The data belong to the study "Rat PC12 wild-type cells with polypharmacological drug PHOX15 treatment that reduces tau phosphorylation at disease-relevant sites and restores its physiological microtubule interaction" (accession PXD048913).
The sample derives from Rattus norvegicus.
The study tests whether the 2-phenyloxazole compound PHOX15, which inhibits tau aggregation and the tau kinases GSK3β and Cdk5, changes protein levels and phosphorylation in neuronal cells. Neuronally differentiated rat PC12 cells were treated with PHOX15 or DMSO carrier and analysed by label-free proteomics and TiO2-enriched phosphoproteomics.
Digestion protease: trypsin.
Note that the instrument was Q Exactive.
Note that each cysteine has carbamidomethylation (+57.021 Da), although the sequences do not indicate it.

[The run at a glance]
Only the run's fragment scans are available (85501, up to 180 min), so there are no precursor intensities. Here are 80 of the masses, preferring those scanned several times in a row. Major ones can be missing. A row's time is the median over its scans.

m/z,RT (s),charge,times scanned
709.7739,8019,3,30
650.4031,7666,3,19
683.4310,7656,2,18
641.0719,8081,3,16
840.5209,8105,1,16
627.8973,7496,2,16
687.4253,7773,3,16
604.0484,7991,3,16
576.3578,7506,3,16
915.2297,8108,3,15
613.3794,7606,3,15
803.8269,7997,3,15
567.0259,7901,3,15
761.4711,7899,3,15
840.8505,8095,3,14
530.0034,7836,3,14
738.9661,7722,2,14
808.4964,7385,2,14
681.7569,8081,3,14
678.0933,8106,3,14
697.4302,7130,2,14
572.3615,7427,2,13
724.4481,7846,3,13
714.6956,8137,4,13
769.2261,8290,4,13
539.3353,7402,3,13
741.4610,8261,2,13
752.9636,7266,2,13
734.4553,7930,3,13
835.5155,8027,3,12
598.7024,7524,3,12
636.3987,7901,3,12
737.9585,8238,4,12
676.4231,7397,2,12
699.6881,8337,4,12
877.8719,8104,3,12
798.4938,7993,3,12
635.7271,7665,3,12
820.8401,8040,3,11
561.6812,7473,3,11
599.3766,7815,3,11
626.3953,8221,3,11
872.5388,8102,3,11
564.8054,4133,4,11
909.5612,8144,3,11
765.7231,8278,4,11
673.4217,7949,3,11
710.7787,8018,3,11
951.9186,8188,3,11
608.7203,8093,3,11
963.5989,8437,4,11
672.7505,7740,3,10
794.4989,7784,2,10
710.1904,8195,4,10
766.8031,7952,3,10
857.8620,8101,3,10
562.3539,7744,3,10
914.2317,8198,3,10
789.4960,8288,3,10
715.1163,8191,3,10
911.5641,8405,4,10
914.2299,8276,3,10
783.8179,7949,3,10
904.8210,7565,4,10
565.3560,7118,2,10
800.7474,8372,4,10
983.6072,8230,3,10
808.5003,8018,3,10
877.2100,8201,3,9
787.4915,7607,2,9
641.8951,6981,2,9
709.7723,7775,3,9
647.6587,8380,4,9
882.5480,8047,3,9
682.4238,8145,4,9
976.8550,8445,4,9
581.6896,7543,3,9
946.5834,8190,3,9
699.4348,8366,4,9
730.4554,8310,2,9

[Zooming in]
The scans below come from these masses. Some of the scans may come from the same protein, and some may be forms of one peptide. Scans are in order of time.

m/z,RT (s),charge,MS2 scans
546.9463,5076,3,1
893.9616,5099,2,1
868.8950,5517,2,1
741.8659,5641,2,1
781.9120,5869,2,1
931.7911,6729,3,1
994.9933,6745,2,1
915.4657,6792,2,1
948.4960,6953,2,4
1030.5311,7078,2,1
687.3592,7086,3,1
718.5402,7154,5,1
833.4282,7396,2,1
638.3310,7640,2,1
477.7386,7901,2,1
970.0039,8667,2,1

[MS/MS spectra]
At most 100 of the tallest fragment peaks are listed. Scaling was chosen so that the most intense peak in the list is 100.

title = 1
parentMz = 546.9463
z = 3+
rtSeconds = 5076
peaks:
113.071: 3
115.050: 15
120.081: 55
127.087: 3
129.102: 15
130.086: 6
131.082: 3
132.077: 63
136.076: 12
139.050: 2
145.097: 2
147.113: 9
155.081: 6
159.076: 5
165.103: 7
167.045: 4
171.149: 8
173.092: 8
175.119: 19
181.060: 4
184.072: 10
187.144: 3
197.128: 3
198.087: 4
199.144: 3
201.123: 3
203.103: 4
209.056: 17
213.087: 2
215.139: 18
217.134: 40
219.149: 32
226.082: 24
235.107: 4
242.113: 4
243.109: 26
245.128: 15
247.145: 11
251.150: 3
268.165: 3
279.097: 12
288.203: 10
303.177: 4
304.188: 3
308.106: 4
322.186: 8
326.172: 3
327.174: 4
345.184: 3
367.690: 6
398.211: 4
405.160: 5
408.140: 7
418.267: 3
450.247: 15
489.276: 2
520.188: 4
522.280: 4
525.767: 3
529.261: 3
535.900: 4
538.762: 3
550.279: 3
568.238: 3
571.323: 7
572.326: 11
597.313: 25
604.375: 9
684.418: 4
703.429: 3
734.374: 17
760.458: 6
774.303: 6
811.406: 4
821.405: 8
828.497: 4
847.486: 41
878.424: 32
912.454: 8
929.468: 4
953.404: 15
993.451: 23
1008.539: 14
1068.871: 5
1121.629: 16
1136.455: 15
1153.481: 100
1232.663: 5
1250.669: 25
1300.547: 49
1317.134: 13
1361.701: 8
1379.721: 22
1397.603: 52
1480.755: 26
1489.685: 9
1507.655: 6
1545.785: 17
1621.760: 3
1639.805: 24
Fragment matches:
y1 +R	175.119
y4++ +YLR	304.188
y7 +CQI	1008.539
y8 +I	1121.629
y9 +E	1250.669
y10 +E	1379.721
y11 +T	1480.755
b2 +GT	159.076
y5-NH3	703.429
y9-H2O	1232.663
y10-H2O	1361.701
b3-H2O	242.113
a2	131.082
immonium Y	136.076
Possible identities:
1. GTTEEICQIYLRR	strong, 90%
Protein: Eukaryotic translation initiation factor 3 subunit C (Eif3c, B5DFC8)
Probably co-isolated: NQPFCDGSHFFQR (3+), giving b2 243.109, y2 303.177, y3 450.247, y4 597.313, y5 734.374, y6 821.405, y7 878.424, y8 993.451, y9 1153.481, y10 1300.547, y11 1397.603

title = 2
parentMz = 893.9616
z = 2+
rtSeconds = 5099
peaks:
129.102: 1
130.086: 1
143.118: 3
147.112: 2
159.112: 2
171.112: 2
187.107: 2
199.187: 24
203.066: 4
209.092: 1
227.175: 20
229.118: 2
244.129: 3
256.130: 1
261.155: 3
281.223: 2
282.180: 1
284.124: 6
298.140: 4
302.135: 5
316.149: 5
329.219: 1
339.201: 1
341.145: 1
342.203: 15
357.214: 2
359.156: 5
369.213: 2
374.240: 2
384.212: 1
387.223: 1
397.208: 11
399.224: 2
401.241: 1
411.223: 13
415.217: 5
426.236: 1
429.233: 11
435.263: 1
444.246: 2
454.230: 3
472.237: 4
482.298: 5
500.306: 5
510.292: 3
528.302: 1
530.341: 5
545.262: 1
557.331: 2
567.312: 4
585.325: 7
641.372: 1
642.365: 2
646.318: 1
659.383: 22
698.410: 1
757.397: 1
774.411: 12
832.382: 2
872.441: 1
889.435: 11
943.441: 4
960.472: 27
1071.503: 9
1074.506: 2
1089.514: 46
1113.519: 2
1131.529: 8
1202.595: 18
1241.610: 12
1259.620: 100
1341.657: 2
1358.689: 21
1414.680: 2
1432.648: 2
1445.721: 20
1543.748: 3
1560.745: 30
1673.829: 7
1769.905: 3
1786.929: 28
Fragment matches:
y1 +K	147.112
y2 +N	261.155
y3 +L	374.240
y4 +R	530.341
y5 +E	659.383
y6 +D	774.411
y7 +D	889.435
y8 +A	960.472
y9 +E	1089.514
y9++	545.262
y10 +I	1202.595
y11 +G	1259.620
y12 +V	1358.689
y13 +S	1445.721
y14 +D	1560.745
y15 +L	1673.829
b2 +IL	227.175
b3 +D	342.203
b4 +S	429.233
b5 +V	528.302
b6 +G	585.325
b7 +I	698.410
y1-H2O	129.102
y1-NH3	130.086
y2-NH3	244.129
y3-NH3	357.214
y5-H2O	641.372
y8-NH3	943.441
y9-H2O	1071.503
y11-H2O	1241.610
y12-NH3	1341.657
b4-H2O	411.223
b5-H2O	510.292
b6-H2O	567.312
a4	401.241
a5	500.306
a6	557.331
internal GI-CO	143.118
internal SV-CO	159.112
internal GI	171.112
internal SV	187.107
internal DS	203.066
internal LD	229.118
internal DSV-H2O	284.124
internal LDS-H2O	298.140
internal DSV	302.135
internal LDS	316.149
internal DSVG	359.156
internal VGIE	399.224
internal LDSV	415.217
Possible identities:
1. ILDSVGIEADDERLNK	very strong, 99%
Protein: Large ribosomal subunit protein P2 (Rplp2, P02401)

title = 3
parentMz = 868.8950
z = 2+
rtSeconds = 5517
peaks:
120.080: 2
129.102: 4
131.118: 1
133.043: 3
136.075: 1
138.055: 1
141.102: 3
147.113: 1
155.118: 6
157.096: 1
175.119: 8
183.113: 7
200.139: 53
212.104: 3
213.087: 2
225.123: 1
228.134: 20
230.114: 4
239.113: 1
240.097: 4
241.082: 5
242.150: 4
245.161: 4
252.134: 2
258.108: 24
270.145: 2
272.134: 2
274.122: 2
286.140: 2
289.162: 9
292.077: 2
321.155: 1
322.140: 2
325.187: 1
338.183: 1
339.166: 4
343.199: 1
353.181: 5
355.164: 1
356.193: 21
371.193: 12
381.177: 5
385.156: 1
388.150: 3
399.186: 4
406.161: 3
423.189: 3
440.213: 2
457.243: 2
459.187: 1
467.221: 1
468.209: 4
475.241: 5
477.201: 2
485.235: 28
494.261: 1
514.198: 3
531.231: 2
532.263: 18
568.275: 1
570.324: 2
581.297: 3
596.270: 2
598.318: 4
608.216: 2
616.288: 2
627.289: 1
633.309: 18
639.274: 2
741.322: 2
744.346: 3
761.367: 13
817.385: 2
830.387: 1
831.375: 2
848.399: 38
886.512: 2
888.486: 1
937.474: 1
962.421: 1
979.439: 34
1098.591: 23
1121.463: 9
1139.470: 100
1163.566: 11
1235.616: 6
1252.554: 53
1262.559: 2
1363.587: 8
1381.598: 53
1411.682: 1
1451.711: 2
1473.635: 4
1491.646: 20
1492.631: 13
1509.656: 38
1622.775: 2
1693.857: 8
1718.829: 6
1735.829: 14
Fragment matches:
y1 +R	175.119
y2 +N	289.162
y3 +W	475.241
y4 +G	532.263
y5 +T	633.309
y6 +Q	761.367
y7 +S	848.399
y8 +M	979.439
y9 +C	1139.470
y10 +I	1252.554
y11 +E	1381.598
y12 +Q	1509.656
b2 +NI	228.134
b3 +Q	356.193
b4 +E	485.235
b5 +I	598.318
b11	1262.559
y2-NH3	272.134
y5-NH3	616.288
y6-NH3	744.346
y7-H2O	830.387
y7-NH3	831.375
y8-NH3	962.421
y9-H2O	1121.463
y11-H2O	1363.587
y12-H2O	1491.646
y12-NH3	1492.631
b3-H2O	338.183
b3-NH3	339.166
b4-H2O	467.221
b4-NH3	468.209
b5-NH3	581.297
b6-NH3	741.322
a2	200.139
a4	457.243
a5	570.324
internal QT-H2O	212.104
internal QT	230.114
internal QE-H2O	240.097
internal IQ	242.150
internal QE	258.108
internal IC	274.122
internal CM	292.077
internal IQE-H2O	353.181
internal IQE	371.193
immonium C(cam)	133.043
Possible identities:
1. NIQEICMSQTGWNR	very strong, 99%
Protein: Glucose-6-phosphate 1-dehydrogenase (G6pdx, P05370)

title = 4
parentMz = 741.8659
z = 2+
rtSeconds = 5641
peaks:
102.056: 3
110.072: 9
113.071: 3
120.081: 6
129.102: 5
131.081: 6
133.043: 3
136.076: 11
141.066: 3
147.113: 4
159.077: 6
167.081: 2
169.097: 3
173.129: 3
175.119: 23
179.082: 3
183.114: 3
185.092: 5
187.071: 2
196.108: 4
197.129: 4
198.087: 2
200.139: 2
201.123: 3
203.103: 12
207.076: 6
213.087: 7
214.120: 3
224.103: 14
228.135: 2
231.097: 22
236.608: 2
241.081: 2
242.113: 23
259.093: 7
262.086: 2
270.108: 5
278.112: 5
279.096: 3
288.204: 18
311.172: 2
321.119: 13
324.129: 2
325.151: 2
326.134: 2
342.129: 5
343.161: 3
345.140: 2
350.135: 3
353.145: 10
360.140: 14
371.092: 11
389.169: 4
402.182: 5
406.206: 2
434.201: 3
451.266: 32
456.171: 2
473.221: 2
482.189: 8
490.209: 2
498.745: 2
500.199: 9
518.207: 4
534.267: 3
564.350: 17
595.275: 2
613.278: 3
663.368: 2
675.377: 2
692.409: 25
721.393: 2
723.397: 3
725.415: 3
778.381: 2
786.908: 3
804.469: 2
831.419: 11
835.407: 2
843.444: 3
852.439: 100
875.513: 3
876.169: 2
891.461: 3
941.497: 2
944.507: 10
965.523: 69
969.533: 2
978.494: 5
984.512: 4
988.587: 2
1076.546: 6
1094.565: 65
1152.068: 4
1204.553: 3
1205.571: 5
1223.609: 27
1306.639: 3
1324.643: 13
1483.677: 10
Compared with scan 1, this peptide measures about 156.10 Da lighter. The peaks in common include that scan's b2 and y1. Shifted by that mass: that scan's y7 to 852.439 (y6 here), y8 to 965.523 (y7 here), y9 to 1094.565 (y8 here), y10 to 1223.609 (y9 here).
Fragment matches:
y1 +R	175.119
y2 +L	288.204
y3 +Y	451.266
y4 +I	564.350
y5 +Q	692.409
y6 +C	852.439
y7 +I	965.523
y8 +E	1094.565
y9 +E	1223.609
b2 +GT	159.077
b4 +TE	389.169
b5 +E	518.207
y5-NH3	675.377
y6-NH3	835.407
y8-H2O	1076.546
y10-H2O	1306.639
b2-H2O	141.066
b3-H2O	242.113
b5-H2O	500.199
b6-H2O	613.278
a2	131.081
internal TT-H2O	185.092
internal TT	203.103
internal TE-H2O	213.087
internal TE	231.097
internal EE-H2O	241.081
internal EE	259.093
internal TEE-H2O	342.129
internal TEE	360.140
internal ICQ	402.182
internal TEEI	473.221
immonium E	102.056
immonium C(cam)	133.043
immonium Y	136.076
Possible identities:
1. GTTEEICQIYLR	very strong, 99%
Protein: Eukaryotic translation initiation factor 3 subunit C (Eif3c, B5DFC8)

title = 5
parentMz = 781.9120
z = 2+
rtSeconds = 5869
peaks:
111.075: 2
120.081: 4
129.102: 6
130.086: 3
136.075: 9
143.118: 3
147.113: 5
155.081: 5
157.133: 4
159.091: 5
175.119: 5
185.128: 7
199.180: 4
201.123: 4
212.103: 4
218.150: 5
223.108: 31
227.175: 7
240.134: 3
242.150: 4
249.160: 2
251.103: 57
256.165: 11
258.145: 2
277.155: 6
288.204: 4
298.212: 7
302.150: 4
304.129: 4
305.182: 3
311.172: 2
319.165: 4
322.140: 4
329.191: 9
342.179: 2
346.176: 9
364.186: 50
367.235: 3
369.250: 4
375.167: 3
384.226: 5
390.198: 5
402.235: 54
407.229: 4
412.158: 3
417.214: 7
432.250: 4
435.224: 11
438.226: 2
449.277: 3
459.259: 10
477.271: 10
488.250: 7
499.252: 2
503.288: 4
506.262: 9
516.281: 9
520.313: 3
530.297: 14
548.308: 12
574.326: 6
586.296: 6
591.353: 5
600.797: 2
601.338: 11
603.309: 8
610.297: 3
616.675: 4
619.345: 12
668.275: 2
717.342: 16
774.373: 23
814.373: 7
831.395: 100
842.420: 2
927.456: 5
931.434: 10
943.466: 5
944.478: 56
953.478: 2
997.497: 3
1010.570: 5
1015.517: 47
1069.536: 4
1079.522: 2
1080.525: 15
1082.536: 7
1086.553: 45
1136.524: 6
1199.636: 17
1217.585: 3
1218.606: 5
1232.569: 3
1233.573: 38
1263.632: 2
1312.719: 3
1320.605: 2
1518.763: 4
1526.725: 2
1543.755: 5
Fragment matches:
y1 +K	147.113
y2 +A	218.150
y3 +S	305.182
y4 +P	402.235
y5 +N	516.281
y6 +S	603.309
y8 +GN	774.373
y9 +G	831.395
y10 +L	944.478
y11 +A	1015.517
y12 +A	1086.553
y13 +L	1199.636
y14 +L	1312.719
b2 +SY	251.103
b3 +L	364.186
b4 +L	477.271
b5 +A	548.308
b6 +A	619.345
y1-H2O	129.102
y1-NH3	130.086
y2-NH3	201.123
y4-H2O	384.226
y5-NH3	499.252
y9-NH3	814.373
y10-NH3	927.456
y11-H2O	997.497
y12-NH3	1069.536
b3-H2O	346.176
b4-H2O	459.259
b5-H2O	530.297
b6-H2O	601.338
a2	223.108
a4	449.277
a5	520.313
a6	591.353
internal LA-CO	157.133
internal LA	185.128
internal LL-CO	199.180
internal NP	212.103
internal LL	227.175
internal ALG	242.150
internal YL-CO	249.160
internal LAA	256.165
internal YL	277.155
internal LLA	298.212
internal LGGN	342.179
internal LLAA	369.250
immonium Y	136.075
Possible identities:
1. SYLLAALGGNSNPSAK	very strong, 99%
Protein: Large ribosomal subunit protein P2 (Rplp2, P02401)

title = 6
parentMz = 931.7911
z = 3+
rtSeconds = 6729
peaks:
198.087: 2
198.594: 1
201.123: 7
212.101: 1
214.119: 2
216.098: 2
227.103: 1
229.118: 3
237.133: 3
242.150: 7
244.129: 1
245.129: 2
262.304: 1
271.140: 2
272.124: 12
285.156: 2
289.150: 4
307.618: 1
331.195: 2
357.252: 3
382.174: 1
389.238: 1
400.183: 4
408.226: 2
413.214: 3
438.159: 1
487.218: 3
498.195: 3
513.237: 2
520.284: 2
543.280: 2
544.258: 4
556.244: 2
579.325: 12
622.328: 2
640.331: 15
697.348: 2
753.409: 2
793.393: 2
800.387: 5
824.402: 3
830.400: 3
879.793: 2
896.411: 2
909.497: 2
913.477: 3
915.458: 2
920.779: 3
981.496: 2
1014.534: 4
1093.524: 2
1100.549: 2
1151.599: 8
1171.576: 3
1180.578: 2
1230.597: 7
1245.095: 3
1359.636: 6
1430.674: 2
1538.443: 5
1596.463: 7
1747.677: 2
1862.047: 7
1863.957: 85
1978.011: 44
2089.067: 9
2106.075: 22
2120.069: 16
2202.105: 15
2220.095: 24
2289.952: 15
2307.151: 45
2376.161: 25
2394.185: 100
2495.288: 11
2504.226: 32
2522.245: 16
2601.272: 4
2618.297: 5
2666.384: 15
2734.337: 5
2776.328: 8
Fragment matches:
y4	579.325
y16	1978.011
y17 +Q	2106.075
y19 +SN	2307.151
y20 +S	2394.185
y21 +Q	2522.245
b2 +(carb)-DL	272.124
b3 +Q	400.183
b4 +S	487.218
y18-H2O	2202.105
y20-H2O	2376.161
y21-H2O	2504.226
y22-NH3	2618.297
b3-H2O	382.174
a2	244.129
internal QS-H2O	198.087
internal LS	201.123
internal QS	216.098
internal LQ	242.150
Possible identities:
1. (carb)-DLQSSNQLSNHISSLFREDQIYR	very weak, 35%
2. anything else	moderate, 65%
Protein: Glucose-6-phosphate 1-dehydrogenase (G6pdx, P05370), if the peptide is right

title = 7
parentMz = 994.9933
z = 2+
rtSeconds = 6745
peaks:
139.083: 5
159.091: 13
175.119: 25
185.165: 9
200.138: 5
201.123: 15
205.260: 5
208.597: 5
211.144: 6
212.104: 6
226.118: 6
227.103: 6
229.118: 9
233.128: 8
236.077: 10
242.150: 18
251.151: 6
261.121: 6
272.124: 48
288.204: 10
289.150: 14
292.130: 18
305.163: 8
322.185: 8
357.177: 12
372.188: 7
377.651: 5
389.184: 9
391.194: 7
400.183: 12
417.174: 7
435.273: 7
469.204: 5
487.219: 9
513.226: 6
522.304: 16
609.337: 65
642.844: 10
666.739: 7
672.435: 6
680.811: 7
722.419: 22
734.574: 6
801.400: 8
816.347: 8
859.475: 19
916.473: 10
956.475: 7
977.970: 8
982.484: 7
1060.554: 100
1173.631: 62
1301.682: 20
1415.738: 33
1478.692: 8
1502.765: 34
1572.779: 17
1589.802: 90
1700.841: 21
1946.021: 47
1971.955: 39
Fragment matches:
y1 +R	175.119
y2 +F	322.185
y3 +L	435.273
y4 +S	522.304
y5 +S	609.337
y6 +I	722.419
y7 +H	859.475
y9 +SN	1060.554
y10 +L	1173.631
y11 +Q	1301.682
y12 +N	1415.738
y13 +S	1502.765
y14 +S	1589.802
b2 +(carb)-DL	272.124
b3 +Q	400.183
b4 +S	487.219
b7 +SNQ	816.347
y2-NH3	305.163
y11-NH3++	642.844
y14-NH3	1572.779
y15-NH3	1700.841
b4-H2O	469.204
a3	372.188
internal LS	201.123
internal LQ	242.150
internal HI	251.151
internal QSSN	417.174
Possible identities:
1. (carb)-DLQSSNQLSNHISSLFR	strong, 85%
2. anything else	very weak, 15%
Protein: Glucose-6-phosphate 1-dehydrogenase (G6pdx, P05370)

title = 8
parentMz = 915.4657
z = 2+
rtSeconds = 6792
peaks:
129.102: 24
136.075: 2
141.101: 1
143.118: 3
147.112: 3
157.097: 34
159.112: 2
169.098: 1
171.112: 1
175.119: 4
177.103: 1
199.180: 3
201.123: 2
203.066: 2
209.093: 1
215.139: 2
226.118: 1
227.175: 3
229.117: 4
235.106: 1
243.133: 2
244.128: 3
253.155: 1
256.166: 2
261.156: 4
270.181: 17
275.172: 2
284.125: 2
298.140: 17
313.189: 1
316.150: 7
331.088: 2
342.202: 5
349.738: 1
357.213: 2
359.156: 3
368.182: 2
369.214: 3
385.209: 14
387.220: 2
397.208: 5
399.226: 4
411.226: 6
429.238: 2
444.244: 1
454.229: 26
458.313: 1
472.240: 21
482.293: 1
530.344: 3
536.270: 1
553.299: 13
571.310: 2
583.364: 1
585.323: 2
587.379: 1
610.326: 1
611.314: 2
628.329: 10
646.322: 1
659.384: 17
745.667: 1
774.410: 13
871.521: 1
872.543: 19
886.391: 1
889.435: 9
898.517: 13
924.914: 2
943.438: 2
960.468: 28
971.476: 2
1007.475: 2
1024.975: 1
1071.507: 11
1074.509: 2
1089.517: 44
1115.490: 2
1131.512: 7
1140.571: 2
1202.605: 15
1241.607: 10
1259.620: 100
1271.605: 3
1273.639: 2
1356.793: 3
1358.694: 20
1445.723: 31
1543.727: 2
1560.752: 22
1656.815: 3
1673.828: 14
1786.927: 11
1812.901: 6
Relative to scan 2, the neutral mass is about 43.01 Da heavier. The peaks in common include that scan's y8, y9, y10, y11, y12, y13, y14 and y15. Moved by the same mass: that scan's b2 to 270.181, b3 to 385.209, b4 to 472.240, b5 to 571.310, b6 to 628.329.
Fragment matches:
y1 +K	147.112
y2 +N	261.156
y4 +RL	530.344
y5 +E	659.384
y6 +D	774.410
y7 +D	889.435
y8 +A	960.468
y9 +E	1089.517
y10 +I	1202.605
y11 +G	1259.620
y12 +V	1358.694
y13 +S	1445.723
y14 +D	1560.752
y15 +L	1673.828
b1 +(carb)-I	157.097
b2 +L	270.181
b3 +D	385.209
b4 +S	472.240
b5 +V	571.310
b6 +G	628.329
y2-NH3	244.128
y8-NH3	943.438
y9-H2O	1071.507
y11-H2O	1241.607
y14-NH3	1543.727
y15-NH3	1656.815
b4-H2O	454.229
b5-H2O	553.299
b6-H2O	610.326
a1	129.102
a3	357.213
a4	444.244
internal GI-CO	143.118
internal GI	171.112
internal LD-CO	201.123
internal DS	203.066
internal IE-CO	215.139
internal LD	229.117
internal IE	243.133
internal LDS-H2O	298.140
internal LDS	316.150
internal DSVG	359.156
internal VGIE	399.226
Possible identities:
1. (carb)-ILDSVGIEADDERLNK	strong, 85%
2. anything else	very weak, 15%
Protein: Large ribosomal subunit protein P2 (Rplp2, P02401)

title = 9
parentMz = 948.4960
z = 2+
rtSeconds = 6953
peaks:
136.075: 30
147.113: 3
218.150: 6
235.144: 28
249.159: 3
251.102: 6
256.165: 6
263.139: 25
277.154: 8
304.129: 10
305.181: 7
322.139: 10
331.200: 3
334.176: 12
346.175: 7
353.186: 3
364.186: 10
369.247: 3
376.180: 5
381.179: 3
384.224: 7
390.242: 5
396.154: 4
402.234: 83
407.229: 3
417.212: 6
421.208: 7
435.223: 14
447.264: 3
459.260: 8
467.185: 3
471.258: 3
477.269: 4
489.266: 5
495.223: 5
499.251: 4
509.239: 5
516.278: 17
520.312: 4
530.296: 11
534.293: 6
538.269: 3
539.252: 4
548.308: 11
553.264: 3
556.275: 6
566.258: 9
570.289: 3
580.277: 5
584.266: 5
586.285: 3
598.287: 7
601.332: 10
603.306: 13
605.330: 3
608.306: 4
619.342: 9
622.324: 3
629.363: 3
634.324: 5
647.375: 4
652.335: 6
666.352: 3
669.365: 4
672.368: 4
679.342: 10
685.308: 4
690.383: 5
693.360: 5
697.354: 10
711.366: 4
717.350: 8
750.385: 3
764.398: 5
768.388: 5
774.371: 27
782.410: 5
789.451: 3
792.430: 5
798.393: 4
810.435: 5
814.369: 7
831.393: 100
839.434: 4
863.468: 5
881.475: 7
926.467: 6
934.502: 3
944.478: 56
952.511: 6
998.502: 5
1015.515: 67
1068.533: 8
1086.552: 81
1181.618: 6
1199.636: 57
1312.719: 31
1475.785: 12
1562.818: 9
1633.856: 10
Against scan 5, this peptide measures about 333.17 Da heavier. The peaks in common include scan 5's y6, y8, y9, y10, y11, y12, y13 and y14. Moved by the same mass: scan 5's b2 to 584.266 (b5 here), b3 to 697.354 (b6 here), b4 to 810.435 (b7 here), b5 to 881.475 (b8 here), b6 to 952.511 (b9 here).
Fragment matches:
y1 +K	147.113
y2 +A	218.150
y3 +S	305.181
y4 +P	402.234
y5 +N	516.278
y6 +S	603.306
y7 +N	717.350
y8 +G	774.371
y9 +G	831.393
y10 +L	944.478
y11 +A	1015.515
y12 +A	1086.552
y13 +L	1199.636
y14 +L	1312.719
y15 +Y	1475.785
y16 +S	1562.818
y17 +A	1633.856
b2 +YV	263.139
b3 +A	334.176
b4 +S	421.208
b5 +Y	584.266
b6 +L	697.354
b7 +L	810.435
b8 +A	881.475
b9 +A	952.511
y4-H2O	384.224
y5-NH3	499.251
y6-NH3	586.285
y9-NH3	814.369
y10-H2O	926.467
y12-H2O	1068.533
y13-H2O	1181.618
b5-H2O	566.258
b6-H2O	679.342
b7-H2O	792.430
b8-H2O	863.468
b9-H2O	934.502
a2	235.144
a5	556.275
internal YL-CO	249.159
internal SY	251.102
internal LAA	256.165
internal YL	277.154
internal ASY-H2O	304.129
internal ASY	322.139
internal SYL-H2O	346.175
internal SYL	364.186
internal LLAA	369.247
internal ASYL	435.223
internal SYLL	477.269
immonium Y	136.075
Possible identities:
1. YVASYLLAALGGNSNPSAK	very strong, 99%
Protein: Large ribosomal subunit protein P2 (Rplp2, P02401)

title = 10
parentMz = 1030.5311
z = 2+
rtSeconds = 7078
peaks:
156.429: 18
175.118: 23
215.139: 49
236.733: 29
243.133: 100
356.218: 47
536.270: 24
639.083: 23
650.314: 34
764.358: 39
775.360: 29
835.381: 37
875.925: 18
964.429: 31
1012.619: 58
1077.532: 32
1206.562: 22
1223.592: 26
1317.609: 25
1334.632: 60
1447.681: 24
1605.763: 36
Fragment matches:
y5	536.270
y6 +N	650.314
y7 +N	764.358
y8 +A	835.381
y9 +E	964.429
y10 +L	1077.532
y11 +E	1206.562
y12 +Q	1334.632
y13 +L	1447.681
y15 +SA	1605.763
b2 +EL	243.133
b3 +L	356.218
y12-NH3	1317.609
a2	215.139
Possible identities:
1. ELLVSALQELEANNSTSNK	very strong, 99%
Protein: Conserved oligomeric Golgi complex subunit 1 (Cog1, A0A8I6AFV4)

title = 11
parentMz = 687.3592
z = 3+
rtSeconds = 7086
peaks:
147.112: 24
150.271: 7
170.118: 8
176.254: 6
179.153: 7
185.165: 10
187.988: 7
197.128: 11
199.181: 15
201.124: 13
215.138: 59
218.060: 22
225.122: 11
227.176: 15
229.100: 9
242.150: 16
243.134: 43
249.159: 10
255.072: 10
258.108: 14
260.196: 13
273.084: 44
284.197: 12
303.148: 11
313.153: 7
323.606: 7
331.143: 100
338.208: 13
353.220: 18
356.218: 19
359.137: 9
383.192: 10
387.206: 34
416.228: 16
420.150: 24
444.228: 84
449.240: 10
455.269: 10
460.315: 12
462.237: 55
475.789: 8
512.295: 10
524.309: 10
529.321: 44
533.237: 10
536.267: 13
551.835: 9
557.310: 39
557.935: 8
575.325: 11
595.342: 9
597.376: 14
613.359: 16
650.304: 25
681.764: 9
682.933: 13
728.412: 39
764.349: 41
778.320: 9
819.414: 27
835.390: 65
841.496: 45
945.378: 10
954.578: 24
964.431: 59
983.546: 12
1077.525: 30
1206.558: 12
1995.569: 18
The same neutral mass as scan 10, at another charge and at about the same time. Recurring here: that scan's b3, y5, y6, y7, y8, y9, y10 and y11.
Fragment matches:
y1 +K	147.112
y4 +TSN	449.240
y4++	225.122
y5 +S	536.267
y6 +N	650.304
y7 +N	764.349
y8 +A	835.390
y9 +E	964.431
y10 +L	1077.525
y11 +E	1206.558
b2 +EL	243.134
b3 +L	356.218
b6 +VSA	613.359
b9 +LQE	983.546
b3-H2O	338.208
b5-H2O	524.309
b6-H2O	595.342
a2	215.138
Possible identities:
1. ELLVSALQELEANNSTSNK	strong, 90%
Protein: Conserved oligomeric Golgi complex subunit 1 (Cog1, A0A8I6AFV4)

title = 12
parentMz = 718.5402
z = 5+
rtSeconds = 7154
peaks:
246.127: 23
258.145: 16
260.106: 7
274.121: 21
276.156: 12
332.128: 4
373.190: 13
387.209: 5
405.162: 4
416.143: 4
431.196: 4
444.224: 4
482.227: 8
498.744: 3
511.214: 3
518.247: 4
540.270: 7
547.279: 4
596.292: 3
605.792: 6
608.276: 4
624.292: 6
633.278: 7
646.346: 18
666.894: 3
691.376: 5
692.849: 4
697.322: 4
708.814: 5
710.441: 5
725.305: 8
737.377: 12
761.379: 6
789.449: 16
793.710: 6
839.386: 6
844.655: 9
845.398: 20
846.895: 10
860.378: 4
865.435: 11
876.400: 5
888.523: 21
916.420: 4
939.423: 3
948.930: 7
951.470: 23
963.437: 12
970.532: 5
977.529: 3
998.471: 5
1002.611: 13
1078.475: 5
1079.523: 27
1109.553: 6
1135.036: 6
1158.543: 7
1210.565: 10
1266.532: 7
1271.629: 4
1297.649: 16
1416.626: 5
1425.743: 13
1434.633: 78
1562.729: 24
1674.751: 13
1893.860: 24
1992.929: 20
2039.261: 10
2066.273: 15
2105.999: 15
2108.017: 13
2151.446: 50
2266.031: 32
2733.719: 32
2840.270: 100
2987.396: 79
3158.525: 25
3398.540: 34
Fragment matches:
y2 +EK	276.156
y4 +RD	547.279
y5 +V	646.346
y6 +D	761.379
y7 +D	876.400
y8 +S	963.437
y8++	482.227
y9 +D	1078.475
y11 +ST	1266.532
y13 +PA	1434.633
y14 +K	1562.729
y16+++ +ME	608.276
y17 +A	1893.860
y18 +V	1992.929
y19 +L	2105.999
y20 +C	2266.031
y21+++ +L	793.710
y30+++	1158.543
b6	725.305
b8 +LL	951.470
b9 +Q	1079.523
b9++	540.270
b10 +M	1210.565
b10++	605.792
y2-H2O	258.145
y13-H2O	1416.626
y13-H2O++	708.814
y15-NH3	1674.751
internal AME	332.128
internal LQM	373.190
internal LCL	387.209
internal MLC	405.162
internal VAME	431.196
internal CLVA	444.224
internal MLCL	518.247
Possible identities:
1. DVMQNHLLQMLCLVAMEKPASTDSDDVRDEK	very strong, 99%
Protein: Glucose-6-phosphate 1-dehydrogenase (G6pdx, P05370)

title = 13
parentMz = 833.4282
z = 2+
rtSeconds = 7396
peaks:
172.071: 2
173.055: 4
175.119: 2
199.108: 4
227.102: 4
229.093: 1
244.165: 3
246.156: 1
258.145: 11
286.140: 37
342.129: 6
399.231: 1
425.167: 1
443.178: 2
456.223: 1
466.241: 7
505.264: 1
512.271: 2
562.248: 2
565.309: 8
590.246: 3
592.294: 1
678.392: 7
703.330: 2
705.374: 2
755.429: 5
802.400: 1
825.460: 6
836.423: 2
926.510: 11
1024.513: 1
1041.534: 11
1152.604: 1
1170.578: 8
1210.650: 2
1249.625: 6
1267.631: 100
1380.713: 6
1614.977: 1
Fragment matches:
y1 +R	175.119
y2 +A	246.156
y4 +GY	466.241
y5 +V	565.309
y6 +I	678.392
y7 +F	825.460
y8 +T	926.510
y9 +D	1041.534
y10 +E	1170.578
y11 +P	1267.631
y12 +L	1380.713
b2 +DG	173.055
b3 +L	286.140
y9-NH3	1024.513
y9-H2O++	512.271
y11-H2O	1249.625
a3	258.145
internal PE-CO	199.108
internal PE	227.102
internal PED	342.129
internal PEDT	443.178
internal PEDTF	590.246
internal PEDTFI	703.330
Possible identities:
1. DGLLPEDTFIVGYAR	very strong, 99%
Protein: Glucose-6-phosphate 1-dehydrogenase (G6pdx, P05370)
Probably co-isolated: AEGSDVANAVLDGADCIMLSGETAK (3+), giving y5 505.264, y6 592.294, y7 705.374, y8 836.423

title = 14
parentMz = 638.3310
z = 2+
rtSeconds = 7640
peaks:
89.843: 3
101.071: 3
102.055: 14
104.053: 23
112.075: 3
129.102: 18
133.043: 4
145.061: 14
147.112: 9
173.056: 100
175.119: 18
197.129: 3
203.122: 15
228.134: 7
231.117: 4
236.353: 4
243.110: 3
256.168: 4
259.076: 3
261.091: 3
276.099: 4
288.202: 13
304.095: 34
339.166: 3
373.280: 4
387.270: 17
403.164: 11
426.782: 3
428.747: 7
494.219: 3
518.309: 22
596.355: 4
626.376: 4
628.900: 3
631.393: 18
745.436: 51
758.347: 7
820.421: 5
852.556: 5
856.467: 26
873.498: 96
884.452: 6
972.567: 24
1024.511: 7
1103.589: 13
Fragment matches:
y1 +R	175.119
y2 +L	288.202
y3 +V	387.270
y4 +M	518.309
y5 +L	631.393
y6 +N	745.436
y7 +Q	873.498
y8 +V	972.567
y9 +M	1103.589
b1 +(carb)-E	173.056
b2 +M	304.095
b3 +V	403.164
b6 +QNL	758.347
y7-NH3	856.467
a1	145.061
a2	276.099
internal MV-CO	203.122
internal VQ	228.134
internal MV	231.117
internal QN	243.110
immonium Q	101.071
immonium E	102.055
immonium M	104.053
Possible identities:
1. (carb)-EMVQNLMVLR	strong, 90%
Protein: Glucose-6-phosphate 1-dehydrogenase (G6pdx, P05370)

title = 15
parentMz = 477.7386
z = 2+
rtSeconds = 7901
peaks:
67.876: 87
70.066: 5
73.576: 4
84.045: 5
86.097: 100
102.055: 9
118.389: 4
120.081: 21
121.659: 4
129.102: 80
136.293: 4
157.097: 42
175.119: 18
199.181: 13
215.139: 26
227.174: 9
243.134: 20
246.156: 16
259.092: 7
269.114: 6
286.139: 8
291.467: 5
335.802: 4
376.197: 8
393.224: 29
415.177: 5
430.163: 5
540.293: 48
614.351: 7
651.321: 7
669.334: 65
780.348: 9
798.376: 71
Fragment matches:
y1 +R	175.119
y2 +A	246.156
y3 +F	393.224
y4 +F	540.293
y5 +E	669.334
y6 +E	798.376
b1 +(carb)-L	157.097
b2 +E	286.139
b3 +E	415.177
b6 +FFA	780.348
y3-NH3	376.197
y5-H2O	651.321
a1	129.102
internal EE	259.092
immonium E-H2O	84.045
immonium L/I	86.097
immonium E	102.055
immonium F	120.081
Possible identities:
1. (carb)-LEEFFAR	strong, 90%
Protein: Glucose-6-phosphate 1-dehydrogenase (G6pdx, P05370)

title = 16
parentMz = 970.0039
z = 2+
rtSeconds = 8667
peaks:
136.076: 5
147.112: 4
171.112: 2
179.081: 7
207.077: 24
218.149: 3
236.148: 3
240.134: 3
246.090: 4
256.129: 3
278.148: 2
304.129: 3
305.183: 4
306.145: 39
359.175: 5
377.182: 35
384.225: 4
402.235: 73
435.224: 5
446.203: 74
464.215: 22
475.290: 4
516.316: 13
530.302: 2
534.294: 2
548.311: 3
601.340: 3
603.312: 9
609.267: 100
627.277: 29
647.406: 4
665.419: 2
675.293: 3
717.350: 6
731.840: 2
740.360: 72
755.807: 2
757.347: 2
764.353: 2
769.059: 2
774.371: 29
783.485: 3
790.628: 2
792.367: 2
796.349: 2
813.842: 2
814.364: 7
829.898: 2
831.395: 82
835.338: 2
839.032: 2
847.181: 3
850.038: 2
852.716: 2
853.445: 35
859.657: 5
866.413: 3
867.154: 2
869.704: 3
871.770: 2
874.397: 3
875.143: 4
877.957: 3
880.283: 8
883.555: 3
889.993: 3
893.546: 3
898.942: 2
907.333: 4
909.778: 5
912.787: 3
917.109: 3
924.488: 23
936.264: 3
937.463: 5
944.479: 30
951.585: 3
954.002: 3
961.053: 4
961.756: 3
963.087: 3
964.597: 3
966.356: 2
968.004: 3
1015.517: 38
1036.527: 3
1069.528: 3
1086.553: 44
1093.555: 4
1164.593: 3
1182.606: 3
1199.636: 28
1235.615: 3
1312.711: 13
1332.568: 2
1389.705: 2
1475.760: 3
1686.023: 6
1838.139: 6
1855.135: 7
Compared with scan 9, the neutral mass is about 43.02 Da heavier. Recurring here: scan 9's y7, y8, y9, y10, y11, y12, y13 and y14. Shifted by that mass: scan 9's b3 to 377.182, b4 to 464.215, b5 to 627.277, b6 to 740.360, b7 to 853.445.
Fragment matches:
y1 +K	147.112
y2 +A	218.149
y3 +S	305.183
y4 +P	402.235
y6 +SN	603.312
y7 +N	717.350
y8 +G	774.371
y9 +G	831.395
y10 +L	944.479
y11 +A	1015.517
y12 +A	1086.553
y13 +L	1199.636
y14 +L	1312.711
b1 +(carb)-Y	207.077
b2 +V	306.145
b3 +A	377.182
b4 +S	464.215
b5 +Y	627.277
b6 +L	740.360
b7 +L	853.445
b8 +A	924.488
y4-H2O	384.225
y8-NH3	757.347
y9-NH3	814.364
y12-NH3	1069.528
y13-NH3	1182.606
b3-H2O	359.175
b4-H2O	446.203
b5-H2O	609.267
a1	179.081
a2	278.148
internal VA	171.112
internal PSA	256.129
internal ASYL	435.224
immonium Y	136.076
Possible identities:
1. (carb)-YVASYLLAALGGNSNPSAK	strong, 90%
Protein: Large ribosomal subunit protein P2 (Rplp2, P02401)

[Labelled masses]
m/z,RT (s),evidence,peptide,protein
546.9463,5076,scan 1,GTTEEICQIYLRR,Eif3c
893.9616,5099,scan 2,ILDSVGIEADDERLNK,Rplp2
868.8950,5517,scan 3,NIQEICMSQTGWNR,G6pdx
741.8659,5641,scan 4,GTTEEICQIYLR,Eif3c
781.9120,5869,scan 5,SYLLAALGGNSNPSAK,Rplp2
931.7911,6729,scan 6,(carb)-DLQSSNQLSNHISSLFREDQIYR (only a guess),"G6pdx, if the peptide is right"
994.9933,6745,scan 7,(carb)-DLQSSNQLSNHISSLFR,G6pdx
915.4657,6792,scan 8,(carb)-ILDSVGIEADDERLNK,Rplp2
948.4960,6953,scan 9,YVASYLLAALGGNSNPSAK,Rplp2
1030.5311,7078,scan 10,ELLVSALQELEANNSTSNK,Cog1
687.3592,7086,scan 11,ELLVSALQELEANNSTSNK,Cog1
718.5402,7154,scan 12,DVMQNHLLQMLCLVAMEKPASTDSDDVRDEK,G6pdx
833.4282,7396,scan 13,DGLLPEDTFIVGYAR,G6pdx
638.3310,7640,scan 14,(carb)-EMVQNLMVLR,G6pdx
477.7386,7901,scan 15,(carb)-LEEFFAR,G6pdx
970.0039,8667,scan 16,(carb)-YVASYLLAALGGNSNPSAK,Rplp2

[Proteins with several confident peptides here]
- Scans 1 and 4: 2 peptides of Eukaryotic translation initiation factor 3 subunit C (Eif3c, B5DFC8). These scans cover residues 492-504 of its 911 residues.
- Scans 2, 5, 8, 9 and 16: 3 peptides of Large ribosomal subunit protein P2 (Rplp2, P02401). These scans cover residues 3-21 and 26-41 of its 115 residues.
- Scans 3, 7, 12, 13, 14 and 15: 6 peptides of Glucose-6-phosphate 1-dehydrogenase (G6pdx, P05370). These scans cover residues 58-72, 98-104, 153-166, 176-192, 206-215 and 258-288 of its 515 residues. Scan 6 may belong here too.